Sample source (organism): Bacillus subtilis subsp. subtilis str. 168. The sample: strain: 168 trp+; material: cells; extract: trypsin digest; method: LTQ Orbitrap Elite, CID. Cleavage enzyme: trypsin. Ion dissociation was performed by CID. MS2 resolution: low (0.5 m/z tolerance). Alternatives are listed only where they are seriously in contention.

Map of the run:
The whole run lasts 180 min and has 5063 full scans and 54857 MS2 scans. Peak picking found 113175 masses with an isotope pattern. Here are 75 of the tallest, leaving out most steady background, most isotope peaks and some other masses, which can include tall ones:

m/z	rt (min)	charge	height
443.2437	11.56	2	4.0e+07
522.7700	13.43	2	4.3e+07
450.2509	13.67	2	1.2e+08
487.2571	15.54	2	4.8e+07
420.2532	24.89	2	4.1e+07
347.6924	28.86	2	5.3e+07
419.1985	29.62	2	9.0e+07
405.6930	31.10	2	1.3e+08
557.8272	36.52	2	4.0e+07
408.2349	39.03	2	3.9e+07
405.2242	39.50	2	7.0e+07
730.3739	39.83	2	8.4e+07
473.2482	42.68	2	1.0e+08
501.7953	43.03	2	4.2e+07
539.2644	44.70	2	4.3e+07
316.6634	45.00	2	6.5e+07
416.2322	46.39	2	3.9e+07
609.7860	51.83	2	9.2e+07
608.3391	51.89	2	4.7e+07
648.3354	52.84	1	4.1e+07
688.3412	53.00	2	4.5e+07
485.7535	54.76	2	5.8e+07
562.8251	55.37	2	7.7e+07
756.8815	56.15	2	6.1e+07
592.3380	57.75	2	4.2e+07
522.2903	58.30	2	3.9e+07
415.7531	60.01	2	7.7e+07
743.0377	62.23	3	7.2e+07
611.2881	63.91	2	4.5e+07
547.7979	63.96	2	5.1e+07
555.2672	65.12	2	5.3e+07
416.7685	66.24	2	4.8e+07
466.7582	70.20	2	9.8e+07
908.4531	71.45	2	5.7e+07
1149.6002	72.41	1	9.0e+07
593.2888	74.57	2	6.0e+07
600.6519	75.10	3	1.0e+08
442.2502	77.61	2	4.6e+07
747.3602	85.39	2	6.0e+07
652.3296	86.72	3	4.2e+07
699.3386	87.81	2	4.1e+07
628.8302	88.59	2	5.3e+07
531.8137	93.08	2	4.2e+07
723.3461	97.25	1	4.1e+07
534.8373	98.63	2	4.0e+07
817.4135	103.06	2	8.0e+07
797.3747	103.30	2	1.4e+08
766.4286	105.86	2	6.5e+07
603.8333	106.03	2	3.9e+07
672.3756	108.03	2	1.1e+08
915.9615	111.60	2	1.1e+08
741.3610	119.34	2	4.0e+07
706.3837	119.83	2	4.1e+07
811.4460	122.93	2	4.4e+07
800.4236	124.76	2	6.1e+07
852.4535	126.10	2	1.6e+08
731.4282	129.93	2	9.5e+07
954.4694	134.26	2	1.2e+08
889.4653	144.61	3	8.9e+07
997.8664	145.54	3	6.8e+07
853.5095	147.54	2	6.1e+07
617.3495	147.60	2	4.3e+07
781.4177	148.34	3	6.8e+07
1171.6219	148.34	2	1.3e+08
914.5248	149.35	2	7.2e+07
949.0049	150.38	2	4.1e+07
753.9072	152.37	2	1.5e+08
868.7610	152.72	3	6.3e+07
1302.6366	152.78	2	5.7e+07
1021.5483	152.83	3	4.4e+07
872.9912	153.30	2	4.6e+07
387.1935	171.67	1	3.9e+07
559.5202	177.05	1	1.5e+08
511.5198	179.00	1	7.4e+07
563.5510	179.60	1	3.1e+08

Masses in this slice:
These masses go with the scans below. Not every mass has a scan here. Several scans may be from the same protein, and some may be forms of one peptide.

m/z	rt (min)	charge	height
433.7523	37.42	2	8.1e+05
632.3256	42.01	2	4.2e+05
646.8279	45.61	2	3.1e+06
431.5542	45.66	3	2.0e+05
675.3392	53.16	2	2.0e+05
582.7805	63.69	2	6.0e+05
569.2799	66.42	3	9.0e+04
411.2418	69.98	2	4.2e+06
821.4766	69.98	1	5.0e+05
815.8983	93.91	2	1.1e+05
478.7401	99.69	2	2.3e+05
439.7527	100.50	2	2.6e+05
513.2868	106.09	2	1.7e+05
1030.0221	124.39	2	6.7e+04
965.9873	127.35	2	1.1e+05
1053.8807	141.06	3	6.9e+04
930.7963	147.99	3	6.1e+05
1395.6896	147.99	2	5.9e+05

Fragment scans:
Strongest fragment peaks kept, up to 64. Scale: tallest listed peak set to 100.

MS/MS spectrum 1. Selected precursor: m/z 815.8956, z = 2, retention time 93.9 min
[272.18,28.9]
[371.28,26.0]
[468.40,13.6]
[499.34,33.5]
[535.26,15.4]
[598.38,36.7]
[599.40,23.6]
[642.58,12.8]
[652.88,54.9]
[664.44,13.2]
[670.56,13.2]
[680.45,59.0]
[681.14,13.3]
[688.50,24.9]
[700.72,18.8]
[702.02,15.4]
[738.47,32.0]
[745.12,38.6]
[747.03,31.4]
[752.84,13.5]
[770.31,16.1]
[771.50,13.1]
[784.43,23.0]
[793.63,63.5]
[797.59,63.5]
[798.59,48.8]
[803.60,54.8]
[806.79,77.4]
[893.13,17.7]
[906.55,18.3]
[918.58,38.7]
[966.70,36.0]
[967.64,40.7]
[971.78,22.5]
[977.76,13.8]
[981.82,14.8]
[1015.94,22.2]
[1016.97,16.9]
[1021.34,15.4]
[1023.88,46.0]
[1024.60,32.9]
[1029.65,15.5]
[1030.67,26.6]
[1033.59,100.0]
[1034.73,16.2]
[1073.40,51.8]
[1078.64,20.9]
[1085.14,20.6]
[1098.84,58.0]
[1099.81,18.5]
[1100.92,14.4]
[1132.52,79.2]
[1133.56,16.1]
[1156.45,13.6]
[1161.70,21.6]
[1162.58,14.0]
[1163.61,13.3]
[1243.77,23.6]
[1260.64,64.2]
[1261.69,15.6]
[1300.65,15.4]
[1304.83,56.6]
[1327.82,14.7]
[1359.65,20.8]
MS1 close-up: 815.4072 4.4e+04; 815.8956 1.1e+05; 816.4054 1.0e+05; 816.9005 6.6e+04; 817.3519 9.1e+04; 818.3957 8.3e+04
Proposed peptide: (cam)-VDVQVDDGFMHIAK (prob. 65%); or VD(cam)VQVDDGFMHIAK (prob. 5%); or none of these (prob. 30%)
Positional isomers that this scan does not fully resolve.
Source protein: Polyamine aminopropyltransferase (speE, P70998), if the peptide is right
Peak labels for the first candidate:
| m/z | ion |
|---|---|
| 272.18 | b2 |
| 371.28 | b3 |
| 468.40 | y4 |
| 499.34 | b4 |
| 598.38 | b5 |
| 599.40 | y5 |
| 680.45 | y12^2 |
| 803.60 | y7 |
| 806.79 | p-H2O^2 |
| 918.58 | y8 |
| 1033.59 | y9 |
| 1034.73 | y9 isotope |
| 1132.52 | y10 |
| 1133.56 | y10 isotope |
| 1163.61 | b10 |
| 1260.64 | y11 |
| 1261.69 | y11 isotope |
| 1300.65 | b11 |
| 1359.65 | y12 |

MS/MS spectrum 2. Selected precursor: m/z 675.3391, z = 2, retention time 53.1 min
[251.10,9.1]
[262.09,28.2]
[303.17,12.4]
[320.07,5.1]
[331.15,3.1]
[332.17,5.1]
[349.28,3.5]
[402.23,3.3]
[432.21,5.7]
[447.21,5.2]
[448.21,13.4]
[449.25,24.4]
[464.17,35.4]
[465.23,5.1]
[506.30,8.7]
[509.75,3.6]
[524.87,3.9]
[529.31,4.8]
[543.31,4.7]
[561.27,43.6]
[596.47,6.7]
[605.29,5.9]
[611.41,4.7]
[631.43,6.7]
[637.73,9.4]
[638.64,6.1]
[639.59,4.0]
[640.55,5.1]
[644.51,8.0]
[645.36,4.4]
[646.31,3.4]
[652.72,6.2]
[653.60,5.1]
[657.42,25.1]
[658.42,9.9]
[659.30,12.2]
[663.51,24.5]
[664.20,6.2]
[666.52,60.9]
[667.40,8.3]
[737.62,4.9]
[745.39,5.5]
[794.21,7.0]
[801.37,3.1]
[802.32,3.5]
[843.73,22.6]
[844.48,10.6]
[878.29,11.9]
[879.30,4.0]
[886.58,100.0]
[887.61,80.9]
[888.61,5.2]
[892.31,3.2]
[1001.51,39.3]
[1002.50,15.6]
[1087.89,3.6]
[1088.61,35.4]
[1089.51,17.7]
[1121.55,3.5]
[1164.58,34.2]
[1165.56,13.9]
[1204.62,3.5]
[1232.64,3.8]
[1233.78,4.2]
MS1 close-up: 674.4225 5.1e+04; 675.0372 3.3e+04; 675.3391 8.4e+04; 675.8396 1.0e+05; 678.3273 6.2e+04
Proposed peptide: (cam)-KYDPLAVEDSR (prob. 60%); or K(cam)YDPLAVEDSR (prob. 10%); or none of these (prob. 30%)
Positional isomers that this scan does not fully resolve.
Source protein: Polyamine aminopropyltransferase (speE, P70998), if the peptide is right
Peak labels for the first candidate:
| m/z | ion |
|---|---|
| 262.09 | y2 |
| 303.17 | y5^2 |
| 331.15 | b2-H2O |
| 332.17 | b2-NH3 |
| 349.28 | b2 |
| 447.21 | b3-NH3 |
| 464.17 | b3 |
| 465.23 | b3 isotope |
| 506.30 | y4 |
| 543.31 | b4-H2O |
| 561.27 | b4 |
| 605.29 | y5 |
| 657.42 | b5-NH3 |
| 658.42 | b5-NH3 isotope |
| 659.30 | y6-NH3 |
| 666.52 | p-H2O^2 |
| 745.39 | b6 |
| 886.58 | y8 |
| 1001.51 | y9 |
| 1002.50 | y9 isotope |
| 1088.61 | b9 |
| 1089.51 | b9 isotope |
| 1164.58 | y10 |
| 1165.56 | y10 isotope |

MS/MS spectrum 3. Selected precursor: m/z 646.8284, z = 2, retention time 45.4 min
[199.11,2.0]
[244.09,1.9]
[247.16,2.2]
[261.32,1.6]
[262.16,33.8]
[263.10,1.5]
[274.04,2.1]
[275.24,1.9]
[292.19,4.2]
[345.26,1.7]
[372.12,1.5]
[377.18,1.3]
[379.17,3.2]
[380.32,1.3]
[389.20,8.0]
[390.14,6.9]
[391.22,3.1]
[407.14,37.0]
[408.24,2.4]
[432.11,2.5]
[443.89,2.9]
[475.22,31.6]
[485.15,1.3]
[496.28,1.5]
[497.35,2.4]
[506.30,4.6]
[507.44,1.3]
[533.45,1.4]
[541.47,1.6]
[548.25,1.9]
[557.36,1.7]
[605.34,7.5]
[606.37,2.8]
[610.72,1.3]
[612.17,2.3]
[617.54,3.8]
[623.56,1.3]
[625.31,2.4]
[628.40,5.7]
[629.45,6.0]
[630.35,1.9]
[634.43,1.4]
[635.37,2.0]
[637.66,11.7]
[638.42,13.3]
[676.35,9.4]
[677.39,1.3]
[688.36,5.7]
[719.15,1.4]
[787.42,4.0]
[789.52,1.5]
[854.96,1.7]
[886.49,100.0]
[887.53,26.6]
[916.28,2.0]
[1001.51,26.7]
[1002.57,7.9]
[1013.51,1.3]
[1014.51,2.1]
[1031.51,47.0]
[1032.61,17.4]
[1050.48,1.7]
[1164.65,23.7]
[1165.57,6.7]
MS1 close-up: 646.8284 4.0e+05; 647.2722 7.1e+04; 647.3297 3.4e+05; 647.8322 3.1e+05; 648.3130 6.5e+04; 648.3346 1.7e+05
Proposed peptide: KYDPLAVEDSR (prob. 99%)
Source protein: Polyamine aminopropyltransferase (speE, P70998)
Peak labels:
| m/z | ion |
|---|---|
| 262.16 | y2 |
| 274.04 | b2-H2O |
| 292.19 | b2 |
| 377.18 | y3 |
| 379.17 | a3 |
| 389.20 | b3-H2O |
| 407.14 | b3 |
| 408.24 | b3 isotope |
| 443.89 | y8^2 |
| 506.30 | y4 |
| 507.44 | y4 isotope |
| 605.34 | y5 |
| 606.37 | y5 isotope |
| 617.54 | b5 |
| 637.66 | p-H2O^2 |
| 676.35 | y6 |
| 677.39 | y6 isotope |
| 688.36 | b6 |
| 787.42 | b7 |
| 886.49 | y8 |
| 887.53 | y8 isotope |
| 1001.51 | y9 |
| 1002.57 | y9 isotope |
| 1014.51 | b9-NH3 |
| 1031.51 | b9 |
| 1032.61 | b9 isotope |
| 1164.65 | y10 |
| 1165.57 | y10 isotope |

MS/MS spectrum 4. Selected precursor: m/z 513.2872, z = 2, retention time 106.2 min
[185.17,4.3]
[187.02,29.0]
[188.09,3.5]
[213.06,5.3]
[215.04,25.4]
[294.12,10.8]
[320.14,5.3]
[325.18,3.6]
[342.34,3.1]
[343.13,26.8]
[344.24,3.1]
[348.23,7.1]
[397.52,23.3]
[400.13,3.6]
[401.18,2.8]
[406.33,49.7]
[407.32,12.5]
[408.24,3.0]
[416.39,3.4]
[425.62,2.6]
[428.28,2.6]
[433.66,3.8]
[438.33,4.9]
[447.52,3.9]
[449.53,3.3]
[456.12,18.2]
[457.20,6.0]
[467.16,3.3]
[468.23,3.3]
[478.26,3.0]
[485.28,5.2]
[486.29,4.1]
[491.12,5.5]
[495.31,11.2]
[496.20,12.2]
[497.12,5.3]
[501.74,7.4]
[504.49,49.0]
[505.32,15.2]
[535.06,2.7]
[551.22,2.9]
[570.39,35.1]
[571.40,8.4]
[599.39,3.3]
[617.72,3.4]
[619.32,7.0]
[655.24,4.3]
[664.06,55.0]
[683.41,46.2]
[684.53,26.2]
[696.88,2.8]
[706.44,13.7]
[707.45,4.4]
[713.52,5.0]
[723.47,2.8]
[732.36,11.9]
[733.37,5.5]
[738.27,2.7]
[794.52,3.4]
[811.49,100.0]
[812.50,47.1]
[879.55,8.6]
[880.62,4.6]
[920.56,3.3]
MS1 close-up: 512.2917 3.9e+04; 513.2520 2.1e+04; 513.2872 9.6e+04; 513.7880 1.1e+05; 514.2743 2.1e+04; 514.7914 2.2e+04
Proposed peptide: DVQIYLFK (prob. 99%)
Source protein: Uncharacterized protein YceG (yceG, O34809)
Peak labels:
| m/z | ion |
|---|---|
| 187.02 | a2 |
| 215.04 | b2 |
| 294.12 | y2 |
| 325.18 | b3-H2O |
| 343.13 | b3 |
| 406.33 | y6^2 |
| 438.33 | b4-H2O |
| 456.12 | b4 or y7^2 |
| 504.49 | p-H2O^2 |
| 570.39 | y4 |
| 571.40 | y4 isotope |
| 619.32 | b5 |
| 683.41 | y5 |
| 684.53 | y5 isotope |
| 732.36 | b6 |
| 733.37 | b6 isotope |
| 794.52 | y6-NH3 |
| 811.49 | y6 |
| 812.50 | y6 isotope |
| 879.55 | b7 |
| 880.62 | b7 isotope |

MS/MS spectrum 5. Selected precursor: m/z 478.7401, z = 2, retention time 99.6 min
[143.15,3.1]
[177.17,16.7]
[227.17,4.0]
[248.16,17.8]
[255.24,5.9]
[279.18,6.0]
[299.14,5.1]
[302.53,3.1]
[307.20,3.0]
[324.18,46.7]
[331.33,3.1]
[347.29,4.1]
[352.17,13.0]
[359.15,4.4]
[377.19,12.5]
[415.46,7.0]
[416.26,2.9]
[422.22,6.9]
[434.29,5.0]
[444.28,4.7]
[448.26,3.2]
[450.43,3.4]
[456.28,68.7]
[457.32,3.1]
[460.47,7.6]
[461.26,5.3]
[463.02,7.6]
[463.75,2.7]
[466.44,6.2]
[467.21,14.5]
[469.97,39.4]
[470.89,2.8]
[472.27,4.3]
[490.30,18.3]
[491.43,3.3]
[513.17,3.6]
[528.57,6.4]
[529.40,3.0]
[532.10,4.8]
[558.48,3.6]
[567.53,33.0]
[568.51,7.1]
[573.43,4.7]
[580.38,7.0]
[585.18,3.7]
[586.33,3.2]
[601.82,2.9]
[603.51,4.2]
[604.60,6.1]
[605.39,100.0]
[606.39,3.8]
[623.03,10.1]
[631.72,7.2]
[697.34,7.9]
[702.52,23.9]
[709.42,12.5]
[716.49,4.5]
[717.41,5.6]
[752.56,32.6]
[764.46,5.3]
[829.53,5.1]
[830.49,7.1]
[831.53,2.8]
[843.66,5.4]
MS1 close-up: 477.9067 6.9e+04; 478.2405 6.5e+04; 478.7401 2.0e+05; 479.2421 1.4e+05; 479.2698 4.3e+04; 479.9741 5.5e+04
Proposed peptide: (cam)-FFDIETK (prob. 90%)
Source protein: Polyamine aminopropyltransferase (speE, P70998)
Peak labels:
| m/z | ion |
|---|---|
| 177.17 | a1 |
| 248.16 | y2 |
| 324.18 | a2 |
| 352.17 | b2 |
| 377.19 | y3 |
| 467.21 | b3 |
| 469.97 | p-H2O^2 |
| 472.27 | y4-H2O |
| 490.30 | y4 |
| 491.43 | y4 isotope |
| 580.38 | b4 |
| 605.39 | y5 |
| 606.39 | y5 isotope |
| 709.42 | b5 |
| 752.56 | y6 |

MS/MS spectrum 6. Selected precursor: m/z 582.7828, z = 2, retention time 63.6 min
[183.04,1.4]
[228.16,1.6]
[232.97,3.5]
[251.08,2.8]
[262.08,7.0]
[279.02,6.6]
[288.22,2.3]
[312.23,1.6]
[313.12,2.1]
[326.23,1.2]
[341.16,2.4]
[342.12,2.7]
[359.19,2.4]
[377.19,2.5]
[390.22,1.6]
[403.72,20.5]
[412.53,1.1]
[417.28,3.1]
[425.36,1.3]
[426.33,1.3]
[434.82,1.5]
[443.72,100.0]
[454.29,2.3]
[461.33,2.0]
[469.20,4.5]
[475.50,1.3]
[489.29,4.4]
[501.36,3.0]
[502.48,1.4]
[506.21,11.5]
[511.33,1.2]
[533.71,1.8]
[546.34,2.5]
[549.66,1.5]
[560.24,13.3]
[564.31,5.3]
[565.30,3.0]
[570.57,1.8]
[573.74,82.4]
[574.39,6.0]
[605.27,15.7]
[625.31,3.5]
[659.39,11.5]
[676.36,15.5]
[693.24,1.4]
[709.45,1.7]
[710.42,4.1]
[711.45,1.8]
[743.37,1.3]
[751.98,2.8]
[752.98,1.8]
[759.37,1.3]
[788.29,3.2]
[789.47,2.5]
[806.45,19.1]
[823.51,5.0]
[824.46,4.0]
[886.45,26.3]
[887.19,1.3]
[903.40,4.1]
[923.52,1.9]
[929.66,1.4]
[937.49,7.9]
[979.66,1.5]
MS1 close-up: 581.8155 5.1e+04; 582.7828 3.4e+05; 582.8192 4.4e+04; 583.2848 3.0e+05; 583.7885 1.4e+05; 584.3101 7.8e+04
Compared with scan 3, the neutral mass is about 128.09 Da lighter. Recurring here: scan 3's y3, y4, y5, y6, y8 and y8^2. Shifted by that mass: scan 3's b3 to 279.02 (b2 here), b5 to 489.29 (b4 here), b6 to 560.24 (b5 here), b7 to 659.39 (b6 here), b9 to 903.40 (b8 here).
Proposed peptide: YDPLAVEDSR (prob. 99%)
Source protein: Polyamine aminopropyltransferase (speE, P70998)
Peak labels:
| m/z | ion |
|---|---|
| 251.08 | a2 |
| 279.02 | b2 |
| 359.19 | y3-H2O |
| 377.19 | y3 |
| 443.72 | y8^2 |
| 489.29 | b4 |
| 501.36 | y9^2 |
| 506.21 | y4 |
| 560.24 | b5 |
| 573.74 | p-H2O^2 |
| 605.27 | y5 |
| 659.39 | b6 |
| 676.36 | y6 |
| 788.29 | b7 |
| 886.45 | y8 |
| 903.40 | b8 |

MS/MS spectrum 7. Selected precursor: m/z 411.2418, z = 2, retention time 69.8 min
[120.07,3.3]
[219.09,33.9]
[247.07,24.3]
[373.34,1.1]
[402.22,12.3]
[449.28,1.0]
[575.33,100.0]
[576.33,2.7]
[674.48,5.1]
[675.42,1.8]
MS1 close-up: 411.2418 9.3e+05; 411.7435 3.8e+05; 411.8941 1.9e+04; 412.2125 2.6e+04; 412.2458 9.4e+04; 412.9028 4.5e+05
Proposed peptide: FVSDLIK (prob. 99%)
Source protein: Polyamine aminopropyltransferase (speE, P70998)
Peak labels:
| m/z | ion |
|---|---|
| 219.09 | a2 |
| 247.07 | b2 |
| 373.34 | y3 |
| 402.22 | p-H2O^2 |
| 449.28 | b4 |
| 575.33 | y5 |
| 576.33 | y5 isotope |
| 674.48 | y6 |
| 675.42 | b6 |

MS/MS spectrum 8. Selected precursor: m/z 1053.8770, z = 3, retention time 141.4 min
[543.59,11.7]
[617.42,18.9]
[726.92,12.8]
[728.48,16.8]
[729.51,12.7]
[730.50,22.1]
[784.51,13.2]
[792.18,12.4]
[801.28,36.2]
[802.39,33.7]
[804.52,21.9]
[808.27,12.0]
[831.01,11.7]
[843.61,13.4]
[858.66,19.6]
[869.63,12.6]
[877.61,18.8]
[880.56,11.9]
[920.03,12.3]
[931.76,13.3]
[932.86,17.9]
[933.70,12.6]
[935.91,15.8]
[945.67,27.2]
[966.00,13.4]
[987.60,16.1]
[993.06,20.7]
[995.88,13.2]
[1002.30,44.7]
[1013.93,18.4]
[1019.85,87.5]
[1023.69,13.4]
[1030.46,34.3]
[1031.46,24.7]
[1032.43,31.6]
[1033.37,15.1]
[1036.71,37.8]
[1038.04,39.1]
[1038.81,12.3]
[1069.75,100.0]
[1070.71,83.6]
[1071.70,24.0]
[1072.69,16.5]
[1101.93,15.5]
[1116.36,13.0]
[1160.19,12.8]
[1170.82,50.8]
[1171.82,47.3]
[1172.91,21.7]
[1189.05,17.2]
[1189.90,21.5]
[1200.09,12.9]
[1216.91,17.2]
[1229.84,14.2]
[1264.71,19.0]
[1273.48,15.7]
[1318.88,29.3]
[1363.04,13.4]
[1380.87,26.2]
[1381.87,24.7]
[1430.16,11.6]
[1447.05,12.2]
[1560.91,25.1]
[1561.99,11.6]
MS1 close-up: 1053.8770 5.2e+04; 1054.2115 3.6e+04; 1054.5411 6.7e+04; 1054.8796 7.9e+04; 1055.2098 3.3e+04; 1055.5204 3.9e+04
Proposed peptide: (cam)-ALKEDGIFVAQTDNPWFTPELITNVQR (prob. 30%); or none of these (prob. 70%)
Source protein: Polyamine aminopropyltransferase (speE, P70998), if the peptide is right
Peak labels:
| m/z | ion |
|---|---|
| 617.42 | y5 |
| 730.50 | y6 |
| 784.51 | b7 |
| 801.28 | y13^2 |
| 843.61 | y7 |
| 931.76 | b8 |
| 966.00 | y16^2 |
| 995.88 | b17^2 |
| 1030.46 | y17^2 or b9 |
| 1069.75 | y9 |
| 1070.71 | y9 isotope |
| 1170.82 | y10 |
| 1171.82 | y10 isotope |
| 1189.05 | y20^2 |
| 1229.84 | b11 |

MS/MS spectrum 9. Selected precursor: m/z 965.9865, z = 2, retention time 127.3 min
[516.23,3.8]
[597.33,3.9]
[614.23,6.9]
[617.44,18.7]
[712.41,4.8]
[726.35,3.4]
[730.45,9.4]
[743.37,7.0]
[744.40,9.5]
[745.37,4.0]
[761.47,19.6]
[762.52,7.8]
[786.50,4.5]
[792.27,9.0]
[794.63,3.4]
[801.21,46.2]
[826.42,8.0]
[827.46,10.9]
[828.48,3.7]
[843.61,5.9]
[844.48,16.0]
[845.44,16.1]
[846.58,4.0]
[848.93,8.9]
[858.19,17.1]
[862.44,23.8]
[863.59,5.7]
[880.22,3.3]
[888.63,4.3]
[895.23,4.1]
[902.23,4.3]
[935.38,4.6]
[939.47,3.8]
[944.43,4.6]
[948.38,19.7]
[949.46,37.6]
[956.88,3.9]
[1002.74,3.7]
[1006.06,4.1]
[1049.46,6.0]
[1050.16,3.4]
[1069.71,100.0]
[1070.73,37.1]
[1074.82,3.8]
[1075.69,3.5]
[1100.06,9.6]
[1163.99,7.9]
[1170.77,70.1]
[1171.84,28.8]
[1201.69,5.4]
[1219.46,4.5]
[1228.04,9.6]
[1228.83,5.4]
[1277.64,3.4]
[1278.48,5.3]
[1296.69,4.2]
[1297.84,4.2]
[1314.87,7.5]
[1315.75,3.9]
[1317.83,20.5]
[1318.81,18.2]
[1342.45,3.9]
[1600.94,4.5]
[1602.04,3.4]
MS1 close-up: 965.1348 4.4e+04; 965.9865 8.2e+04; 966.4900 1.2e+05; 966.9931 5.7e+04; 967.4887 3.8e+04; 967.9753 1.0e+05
Proposed peptide: TDNPWFTPELITNVQR (prob. 99%)
Source protein: Polyamine aminopropyltransferase (speE, P70998)
Peak labels:
| m/z | ion |
|---|---|
| 597.33 | b5-NH3 |
| 614.23 | b5 |
| 617.44 | y5 |
| 712.41 | y6-H2O |
| 730.45 | y6 |
| 743.37 | b6-H2O |
| 744.40 | b6-NH3 |
| 745.37 | b6-NH3 isotope |
| 761.47 | b6 |
| 762.52 | b6 isotope |
| 792.27 | y13-H2O^2 |
| 801.21 | y13^2 |
| 843.61 | y7 |
| 844.48 | b7-H2O |
| 845.44 | b7-NH3 |
| 846.58 | b7-NH3 isotope |
| 858.19 | y14^2 |
| 862.44 | b7 |
| 863.59 | b7 isotope |
| 1069.71 | y9 |
| 1070.73 | y9 isotope |
| 1170.77 | y10 |
| 1171.84 | y10 isotope |
| 1201.69 | b10 |
| 1296.69 | b11-H2O |
| 1314.87 | b11 |
| 1315.75 | b11 isotope |
| 1317.83 | y11 |
| 1318.81 | y11 isotope |

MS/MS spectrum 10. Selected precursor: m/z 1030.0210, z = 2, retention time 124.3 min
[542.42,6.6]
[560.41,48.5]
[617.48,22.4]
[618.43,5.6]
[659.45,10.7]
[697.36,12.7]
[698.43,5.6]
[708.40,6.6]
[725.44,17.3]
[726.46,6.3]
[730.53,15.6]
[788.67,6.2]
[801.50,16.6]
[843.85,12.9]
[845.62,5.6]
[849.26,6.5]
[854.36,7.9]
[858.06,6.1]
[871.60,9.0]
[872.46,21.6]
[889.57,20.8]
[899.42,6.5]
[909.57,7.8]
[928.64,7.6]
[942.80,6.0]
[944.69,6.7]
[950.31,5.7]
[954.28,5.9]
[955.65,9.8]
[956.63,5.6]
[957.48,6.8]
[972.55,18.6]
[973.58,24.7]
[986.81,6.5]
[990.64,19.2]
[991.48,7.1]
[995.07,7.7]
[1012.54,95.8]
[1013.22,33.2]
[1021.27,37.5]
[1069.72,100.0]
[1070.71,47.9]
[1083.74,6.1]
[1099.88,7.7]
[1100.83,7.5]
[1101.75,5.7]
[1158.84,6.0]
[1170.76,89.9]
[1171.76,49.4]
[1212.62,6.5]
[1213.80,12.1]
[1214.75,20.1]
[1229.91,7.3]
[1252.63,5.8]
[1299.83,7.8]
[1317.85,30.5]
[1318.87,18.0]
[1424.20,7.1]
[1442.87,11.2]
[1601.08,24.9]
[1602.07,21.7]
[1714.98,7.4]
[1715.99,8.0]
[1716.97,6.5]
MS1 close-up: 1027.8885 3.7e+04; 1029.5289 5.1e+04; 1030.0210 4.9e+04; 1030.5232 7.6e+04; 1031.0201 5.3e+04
Against scan 9, this peptide measures about 128.07 Da heavier. The peaks in common include that scan's y5, y6, y9, y10, y11 and y14^2. Shifted by that mass: that scan's b6 to 889.57 (b7 here), b7 to 990.64 (b8 here), b11 to 1442.87 (b12 here).
Proposed peptide: QTDNPWFTPELITNVQR (prob. 99%)
Source protein: Polyamine aminopropyltransferase (speE, P70998)
Peak labels:
| m/z | ion |
|---|---|
| 617.48 | y5 |
| 618.43 | y5 isotope |
| 659.45 | y11^2 |
| 725.44 | b6-NH3 |
| 726.46 | b6-NH3 isotope |
| 730.53 | y6 |
| 858.06 | y14^2 |
| 871.60 | b7-H2O |
| 872.46 | b7-NH3 |
| 889.57 | b7 |
| 955.65 | y8-NH3 |
| 956.63 | y8-NH3 isotope |
| 972.55 | b8-H2O or y8 |
| 973.58 | b8-NH3 |
| 990.64 | b8 |
| 991.48 | b8 isotope |
| 1021.27 | p-H2O^2 |
| 1069.72 | y9 |
| 1070.71 | y9 isotope |
| 1170.76 | y10 |
| 1171.76 | y10 isotope |
| 1299.83 | y11-H2O |
| 1317.85 | y11 |
| 1318.87 | y11 isotope |
| 1442.87 | b12 |
| 1601.08 | y13 |
| 1602.07 | y13 isotope |
| 1714.98 | y14 |
| 1715.99 | y14 isotope |

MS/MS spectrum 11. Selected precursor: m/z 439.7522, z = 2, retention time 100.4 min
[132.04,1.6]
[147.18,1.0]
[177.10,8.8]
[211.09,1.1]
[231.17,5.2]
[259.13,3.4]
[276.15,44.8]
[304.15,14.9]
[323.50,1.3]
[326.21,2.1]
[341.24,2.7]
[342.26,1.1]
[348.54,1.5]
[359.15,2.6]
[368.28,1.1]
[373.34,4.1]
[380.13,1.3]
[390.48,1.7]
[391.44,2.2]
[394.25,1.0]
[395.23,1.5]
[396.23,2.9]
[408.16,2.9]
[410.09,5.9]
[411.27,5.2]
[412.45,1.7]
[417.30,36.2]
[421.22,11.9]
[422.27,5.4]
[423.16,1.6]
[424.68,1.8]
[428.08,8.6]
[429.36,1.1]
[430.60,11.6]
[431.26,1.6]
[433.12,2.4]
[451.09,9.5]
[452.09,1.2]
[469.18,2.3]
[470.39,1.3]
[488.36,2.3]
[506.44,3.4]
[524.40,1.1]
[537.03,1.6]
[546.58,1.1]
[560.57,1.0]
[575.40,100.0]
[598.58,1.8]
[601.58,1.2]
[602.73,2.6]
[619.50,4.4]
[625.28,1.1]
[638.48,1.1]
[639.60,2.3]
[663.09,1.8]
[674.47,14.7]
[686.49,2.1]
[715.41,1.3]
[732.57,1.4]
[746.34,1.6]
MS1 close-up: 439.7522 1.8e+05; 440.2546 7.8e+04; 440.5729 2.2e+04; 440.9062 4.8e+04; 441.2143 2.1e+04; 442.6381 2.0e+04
Compared with scan 7, the neutral mass is about 57.02 Da heavier. The peaks in common include scan 7's y3, y5 and y6. Moved by the same mass: scan 7's b2 to 304.15.
Proposed peptide: (cam)-FVSDLIK (prob. 85%); or none of these (prob. 15%)
Source protein: Polyamine aminopropyltransferase (speE, P70998)
Peak labels:
| m/z | ion |
|---|---|
| 177.10 | a1 |
| 276.15 | a2 |
| 304.15 | b2 |
| 373.34 | y3 |
| 430.60 | p-H2O^2 |
| 575.40 | y5 |
| 619.50 | b5 |
| 674.47 | y6 |

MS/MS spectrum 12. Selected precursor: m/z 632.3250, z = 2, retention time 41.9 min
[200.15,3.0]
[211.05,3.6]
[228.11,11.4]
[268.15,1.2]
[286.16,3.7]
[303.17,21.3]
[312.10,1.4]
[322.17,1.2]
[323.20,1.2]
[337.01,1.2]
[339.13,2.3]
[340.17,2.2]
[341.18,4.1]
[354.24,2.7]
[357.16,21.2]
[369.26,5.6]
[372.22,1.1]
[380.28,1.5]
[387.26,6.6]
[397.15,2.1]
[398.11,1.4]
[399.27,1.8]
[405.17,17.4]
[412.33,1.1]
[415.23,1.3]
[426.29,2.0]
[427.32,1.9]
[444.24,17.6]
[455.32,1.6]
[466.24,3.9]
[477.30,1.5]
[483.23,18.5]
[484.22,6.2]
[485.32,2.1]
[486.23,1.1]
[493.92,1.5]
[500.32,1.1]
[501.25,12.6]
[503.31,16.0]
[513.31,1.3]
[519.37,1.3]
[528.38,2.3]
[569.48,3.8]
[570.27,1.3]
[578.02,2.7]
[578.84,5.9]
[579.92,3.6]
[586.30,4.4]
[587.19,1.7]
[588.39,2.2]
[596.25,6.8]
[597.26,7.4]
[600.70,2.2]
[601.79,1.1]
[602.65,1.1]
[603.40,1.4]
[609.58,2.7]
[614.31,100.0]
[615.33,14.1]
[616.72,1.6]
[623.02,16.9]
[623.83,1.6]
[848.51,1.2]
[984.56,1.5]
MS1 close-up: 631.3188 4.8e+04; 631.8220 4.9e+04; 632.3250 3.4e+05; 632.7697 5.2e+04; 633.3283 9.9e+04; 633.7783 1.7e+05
Proposed peptide: unassigned

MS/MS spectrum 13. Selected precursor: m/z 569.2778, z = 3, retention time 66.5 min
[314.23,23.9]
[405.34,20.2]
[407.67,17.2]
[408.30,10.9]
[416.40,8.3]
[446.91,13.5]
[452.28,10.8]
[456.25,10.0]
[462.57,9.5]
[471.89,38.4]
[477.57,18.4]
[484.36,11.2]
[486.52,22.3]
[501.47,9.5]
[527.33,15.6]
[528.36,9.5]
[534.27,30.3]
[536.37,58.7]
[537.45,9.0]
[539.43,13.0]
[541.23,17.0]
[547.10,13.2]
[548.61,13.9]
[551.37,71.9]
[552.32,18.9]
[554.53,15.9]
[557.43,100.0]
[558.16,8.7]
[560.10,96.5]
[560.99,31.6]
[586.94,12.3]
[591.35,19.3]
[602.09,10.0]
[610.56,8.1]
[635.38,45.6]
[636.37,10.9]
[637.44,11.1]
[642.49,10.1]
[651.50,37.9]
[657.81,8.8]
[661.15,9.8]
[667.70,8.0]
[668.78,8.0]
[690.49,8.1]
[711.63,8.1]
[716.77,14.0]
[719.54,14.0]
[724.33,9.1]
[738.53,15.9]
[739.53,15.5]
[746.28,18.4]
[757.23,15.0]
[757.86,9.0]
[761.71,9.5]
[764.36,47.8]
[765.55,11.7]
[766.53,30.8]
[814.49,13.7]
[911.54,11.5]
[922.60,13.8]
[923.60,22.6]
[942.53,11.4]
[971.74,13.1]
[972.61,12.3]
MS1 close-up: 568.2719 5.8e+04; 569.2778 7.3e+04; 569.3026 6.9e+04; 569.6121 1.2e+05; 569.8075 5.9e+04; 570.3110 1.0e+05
Proposed peptide: LHTLADYQETEMVR (prob. 99%)
Source protein: Uncharacterized protein YceG (yceG, O34809)
Peak labels:
| m/z | ion |
|---|---|
| 405.34 | y3 |
| 407.67 | b7^2 |
| 446.91 | y7^2 |
| 471.89 | b8^2 |
| 534.27 | y4 |
| 536.37 | b5 or b9^2 |
| 586.94 | b10^2 |
| 635.38 | y5 |
| 636.37 | y5 isotope |
| 651.50 | b11^2 or b6 |
| 764.36 | y6 |
| 765.55 | y6 isotope |
| 766.53 | b13^2 |
| 814.49 | b7 |
| 942.53 | b8 |

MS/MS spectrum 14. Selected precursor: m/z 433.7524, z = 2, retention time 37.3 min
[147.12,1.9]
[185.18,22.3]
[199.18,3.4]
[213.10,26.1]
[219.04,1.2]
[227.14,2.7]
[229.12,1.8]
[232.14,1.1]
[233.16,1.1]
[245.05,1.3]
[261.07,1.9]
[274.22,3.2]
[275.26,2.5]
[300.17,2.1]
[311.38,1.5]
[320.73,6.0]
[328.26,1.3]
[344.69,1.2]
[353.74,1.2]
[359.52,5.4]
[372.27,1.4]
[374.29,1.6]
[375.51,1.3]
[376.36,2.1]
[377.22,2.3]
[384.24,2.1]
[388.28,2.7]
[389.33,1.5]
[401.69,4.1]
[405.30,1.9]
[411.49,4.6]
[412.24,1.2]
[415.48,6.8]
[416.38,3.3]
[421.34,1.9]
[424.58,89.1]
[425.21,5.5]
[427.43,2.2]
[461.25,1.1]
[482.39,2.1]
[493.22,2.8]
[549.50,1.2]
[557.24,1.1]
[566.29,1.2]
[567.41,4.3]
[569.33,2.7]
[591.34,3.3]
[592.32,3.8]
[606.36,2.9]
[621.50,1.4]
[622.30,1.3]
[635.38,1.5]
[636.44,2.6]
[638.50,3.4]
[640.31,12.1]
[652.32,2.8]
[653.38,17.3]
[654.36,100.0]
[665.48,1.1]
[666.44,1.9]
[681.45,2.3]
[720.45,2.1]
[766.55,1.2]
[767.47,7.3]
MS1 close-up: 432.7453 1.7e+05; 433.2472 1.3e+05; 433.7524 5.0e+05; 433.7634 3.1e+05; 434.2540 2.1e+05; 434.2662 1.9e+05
Proposed peptide: VIEYSKK (prob. 25%); or none of these (prob. 75%)
Source protein: Polyamine aminopropyltransferase (speE, P70998), if the peptide is right
Peak labels:
| m/z | ion |
|---|---|
| 185.18 | a2 |
| 213.10 | b2 |
| 384.24 | y6^2 |
| 424.58 | p-H2O^2 |
| 592.32 | b5 |
| 636.44 | y5-H2O |
| 654.36 | y5 |
| 720.45 | b6 |
| 767.47 | y6 |

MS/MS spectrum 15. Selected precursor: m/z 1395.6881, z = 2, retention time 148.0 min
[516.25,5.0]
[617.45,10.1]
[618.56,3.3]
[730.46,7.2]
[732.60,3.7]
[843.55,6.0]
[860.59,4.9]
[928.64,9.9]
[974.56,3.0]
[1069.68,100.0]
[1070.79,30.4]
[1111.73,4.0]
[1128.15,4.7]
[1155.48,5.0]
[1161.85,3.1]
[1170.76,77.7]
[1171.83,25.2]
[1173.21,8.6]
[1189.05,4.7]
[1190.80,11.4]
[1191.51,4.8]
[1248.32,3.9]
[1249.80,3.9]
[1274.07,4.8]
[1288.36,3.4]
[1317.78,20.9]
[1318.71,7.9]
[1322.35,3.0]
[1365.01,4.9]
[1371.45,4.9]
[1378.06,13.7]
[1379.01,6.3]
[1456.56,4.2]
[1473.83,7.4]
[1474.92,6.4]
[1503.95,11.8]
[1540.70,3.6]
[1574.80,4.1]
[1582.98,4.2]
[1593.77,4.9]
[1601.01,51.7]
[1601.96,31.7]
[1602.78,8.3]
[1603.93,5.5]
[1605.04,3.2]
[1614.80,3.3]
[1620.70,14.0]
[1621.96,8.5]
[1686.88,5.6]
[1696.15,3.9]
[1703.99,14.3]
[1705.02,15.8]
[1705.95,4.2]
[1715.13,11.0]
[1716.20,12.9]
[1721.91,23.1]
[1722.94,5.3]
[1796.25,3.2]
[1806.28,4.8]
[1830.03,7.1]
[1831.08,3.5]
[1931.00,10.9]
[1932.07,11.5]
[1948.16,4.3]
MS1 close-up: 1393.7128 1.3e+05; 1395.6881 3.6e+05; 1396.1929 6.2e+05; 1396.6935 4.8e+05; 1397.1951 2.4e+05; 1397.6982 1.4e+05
Compared with scan 10, this peptide measures about 731.33 Da heavier. Shared peaks include that scan's y5, y6, y9, y10, y11, y13 and y14. Moved by the same mass: scan 10's b7 to 1620.70 (b14 here), b8 to 1721.91 (b15 here).
Proposed peptide: EDGIFVAQTDNPWFTPELITNVQR (prob. 99%)
Source protein: Polyamine aminopropyltransferase (speE, P70998)
Peak labels:
| m/z | ion |
|---|---|
| 516.25 | y4 |
| 617.45 | y5 |
| 618.56 | y5 isotope |
| 730.46 | y6 |
| 732.60 | b7 |
| 860.59 | b8 |
| 1069.68 | y9 |
| 1070.79 | y9 isotope |
| 1170.76 | y10 |
| 1171.83 | y10 isotope |
| 1190.80 | b11 |
| 1274.07 | y22^2 |
| 1317.78 | y11 |
| 1318.71 | y11 isotope |
| 1473.83 | b13 |
| 1474.92 | b13 isotope |
| 1503.95 | y12 |
| 1582.98 | y13-H2O |
| 1601.01 | y13 |
| 1601.96 | y13 isotope |
| 1620.70 | b14 |
| 1703.99 | b15-H2O |
| 1705.02 | b15-H2O isotope |
| 1715.13 | y14 |
| 1716.20 | y14 isotope |
| 1721.91 | b15 |
| 1722.94 | b15 isotope |
| 1830.03 | y15 |
| 1831.08 | y15 isotope |
| 1931.00 | y16 or b17-NH3 |
| 1948.16 | b17 |

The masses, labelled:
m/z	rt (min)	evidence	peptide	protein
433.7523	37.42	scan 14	VIEYSKK (only a guess)	speE, if the peptide is right
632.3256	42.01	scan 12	no label	-
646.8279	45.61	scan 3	KYDPLAVEDSR	speE
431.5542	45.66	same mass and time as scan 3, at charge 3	KYDPLAVEDSR	speE
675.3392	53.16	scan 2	(cam)-KYDPLAVEDSR (uncertain)	speE, if the peptide is right
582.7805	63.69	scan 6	YDPLAVEDSR	speE
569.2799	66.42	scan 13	LHTLADYQETEMVR	yceG
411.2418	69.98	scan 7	FVSDLIK	speE
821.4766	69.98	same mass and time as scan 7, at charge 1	FVSDLIK	speE
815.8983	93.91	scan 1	(cam)-VDVQVDDGFMHIAK (uncertain)	speE, if the peptide is right
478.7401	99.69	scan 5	(cam)-FFDIETK	speE
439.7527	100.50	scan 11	(cam)-FVSDLIK	speE
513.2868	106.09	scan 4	DVQIYLFK	yceG
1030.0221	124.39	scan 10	QTDNPWFTPELITNVQR	speE
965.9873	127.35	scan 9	TDNPWFTPELITNVQR	speE
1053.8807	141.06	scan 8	(cam)-ALKEDGIFVAQTDNPWFTPELITNVQR (only a guess)	speE, if the peptide is right
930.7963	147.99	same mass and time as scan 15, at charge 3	EDGIFVAQTDNPWFTPELITNVQR	speE
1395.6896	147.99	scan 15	EDGIFVAQTDNPWFTPELITNVQR	speE

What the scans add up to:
- Scans 3, 5, 6, 7, 9, 10, 11 and 15: 7 peptides of Polyamine aminopropyltransferase (speE, P70998). These scans cover residues 182-205, 237-254 and 270-276 of its 276 residues. Scans 1, 2, 8 and 14 may belong here too.
- Scans 4 and 13: 2 peptides of Uncharacterized protein YceG (yceG, O34809). These scans cover residues 340-353 and 426-433 of its 537 residues.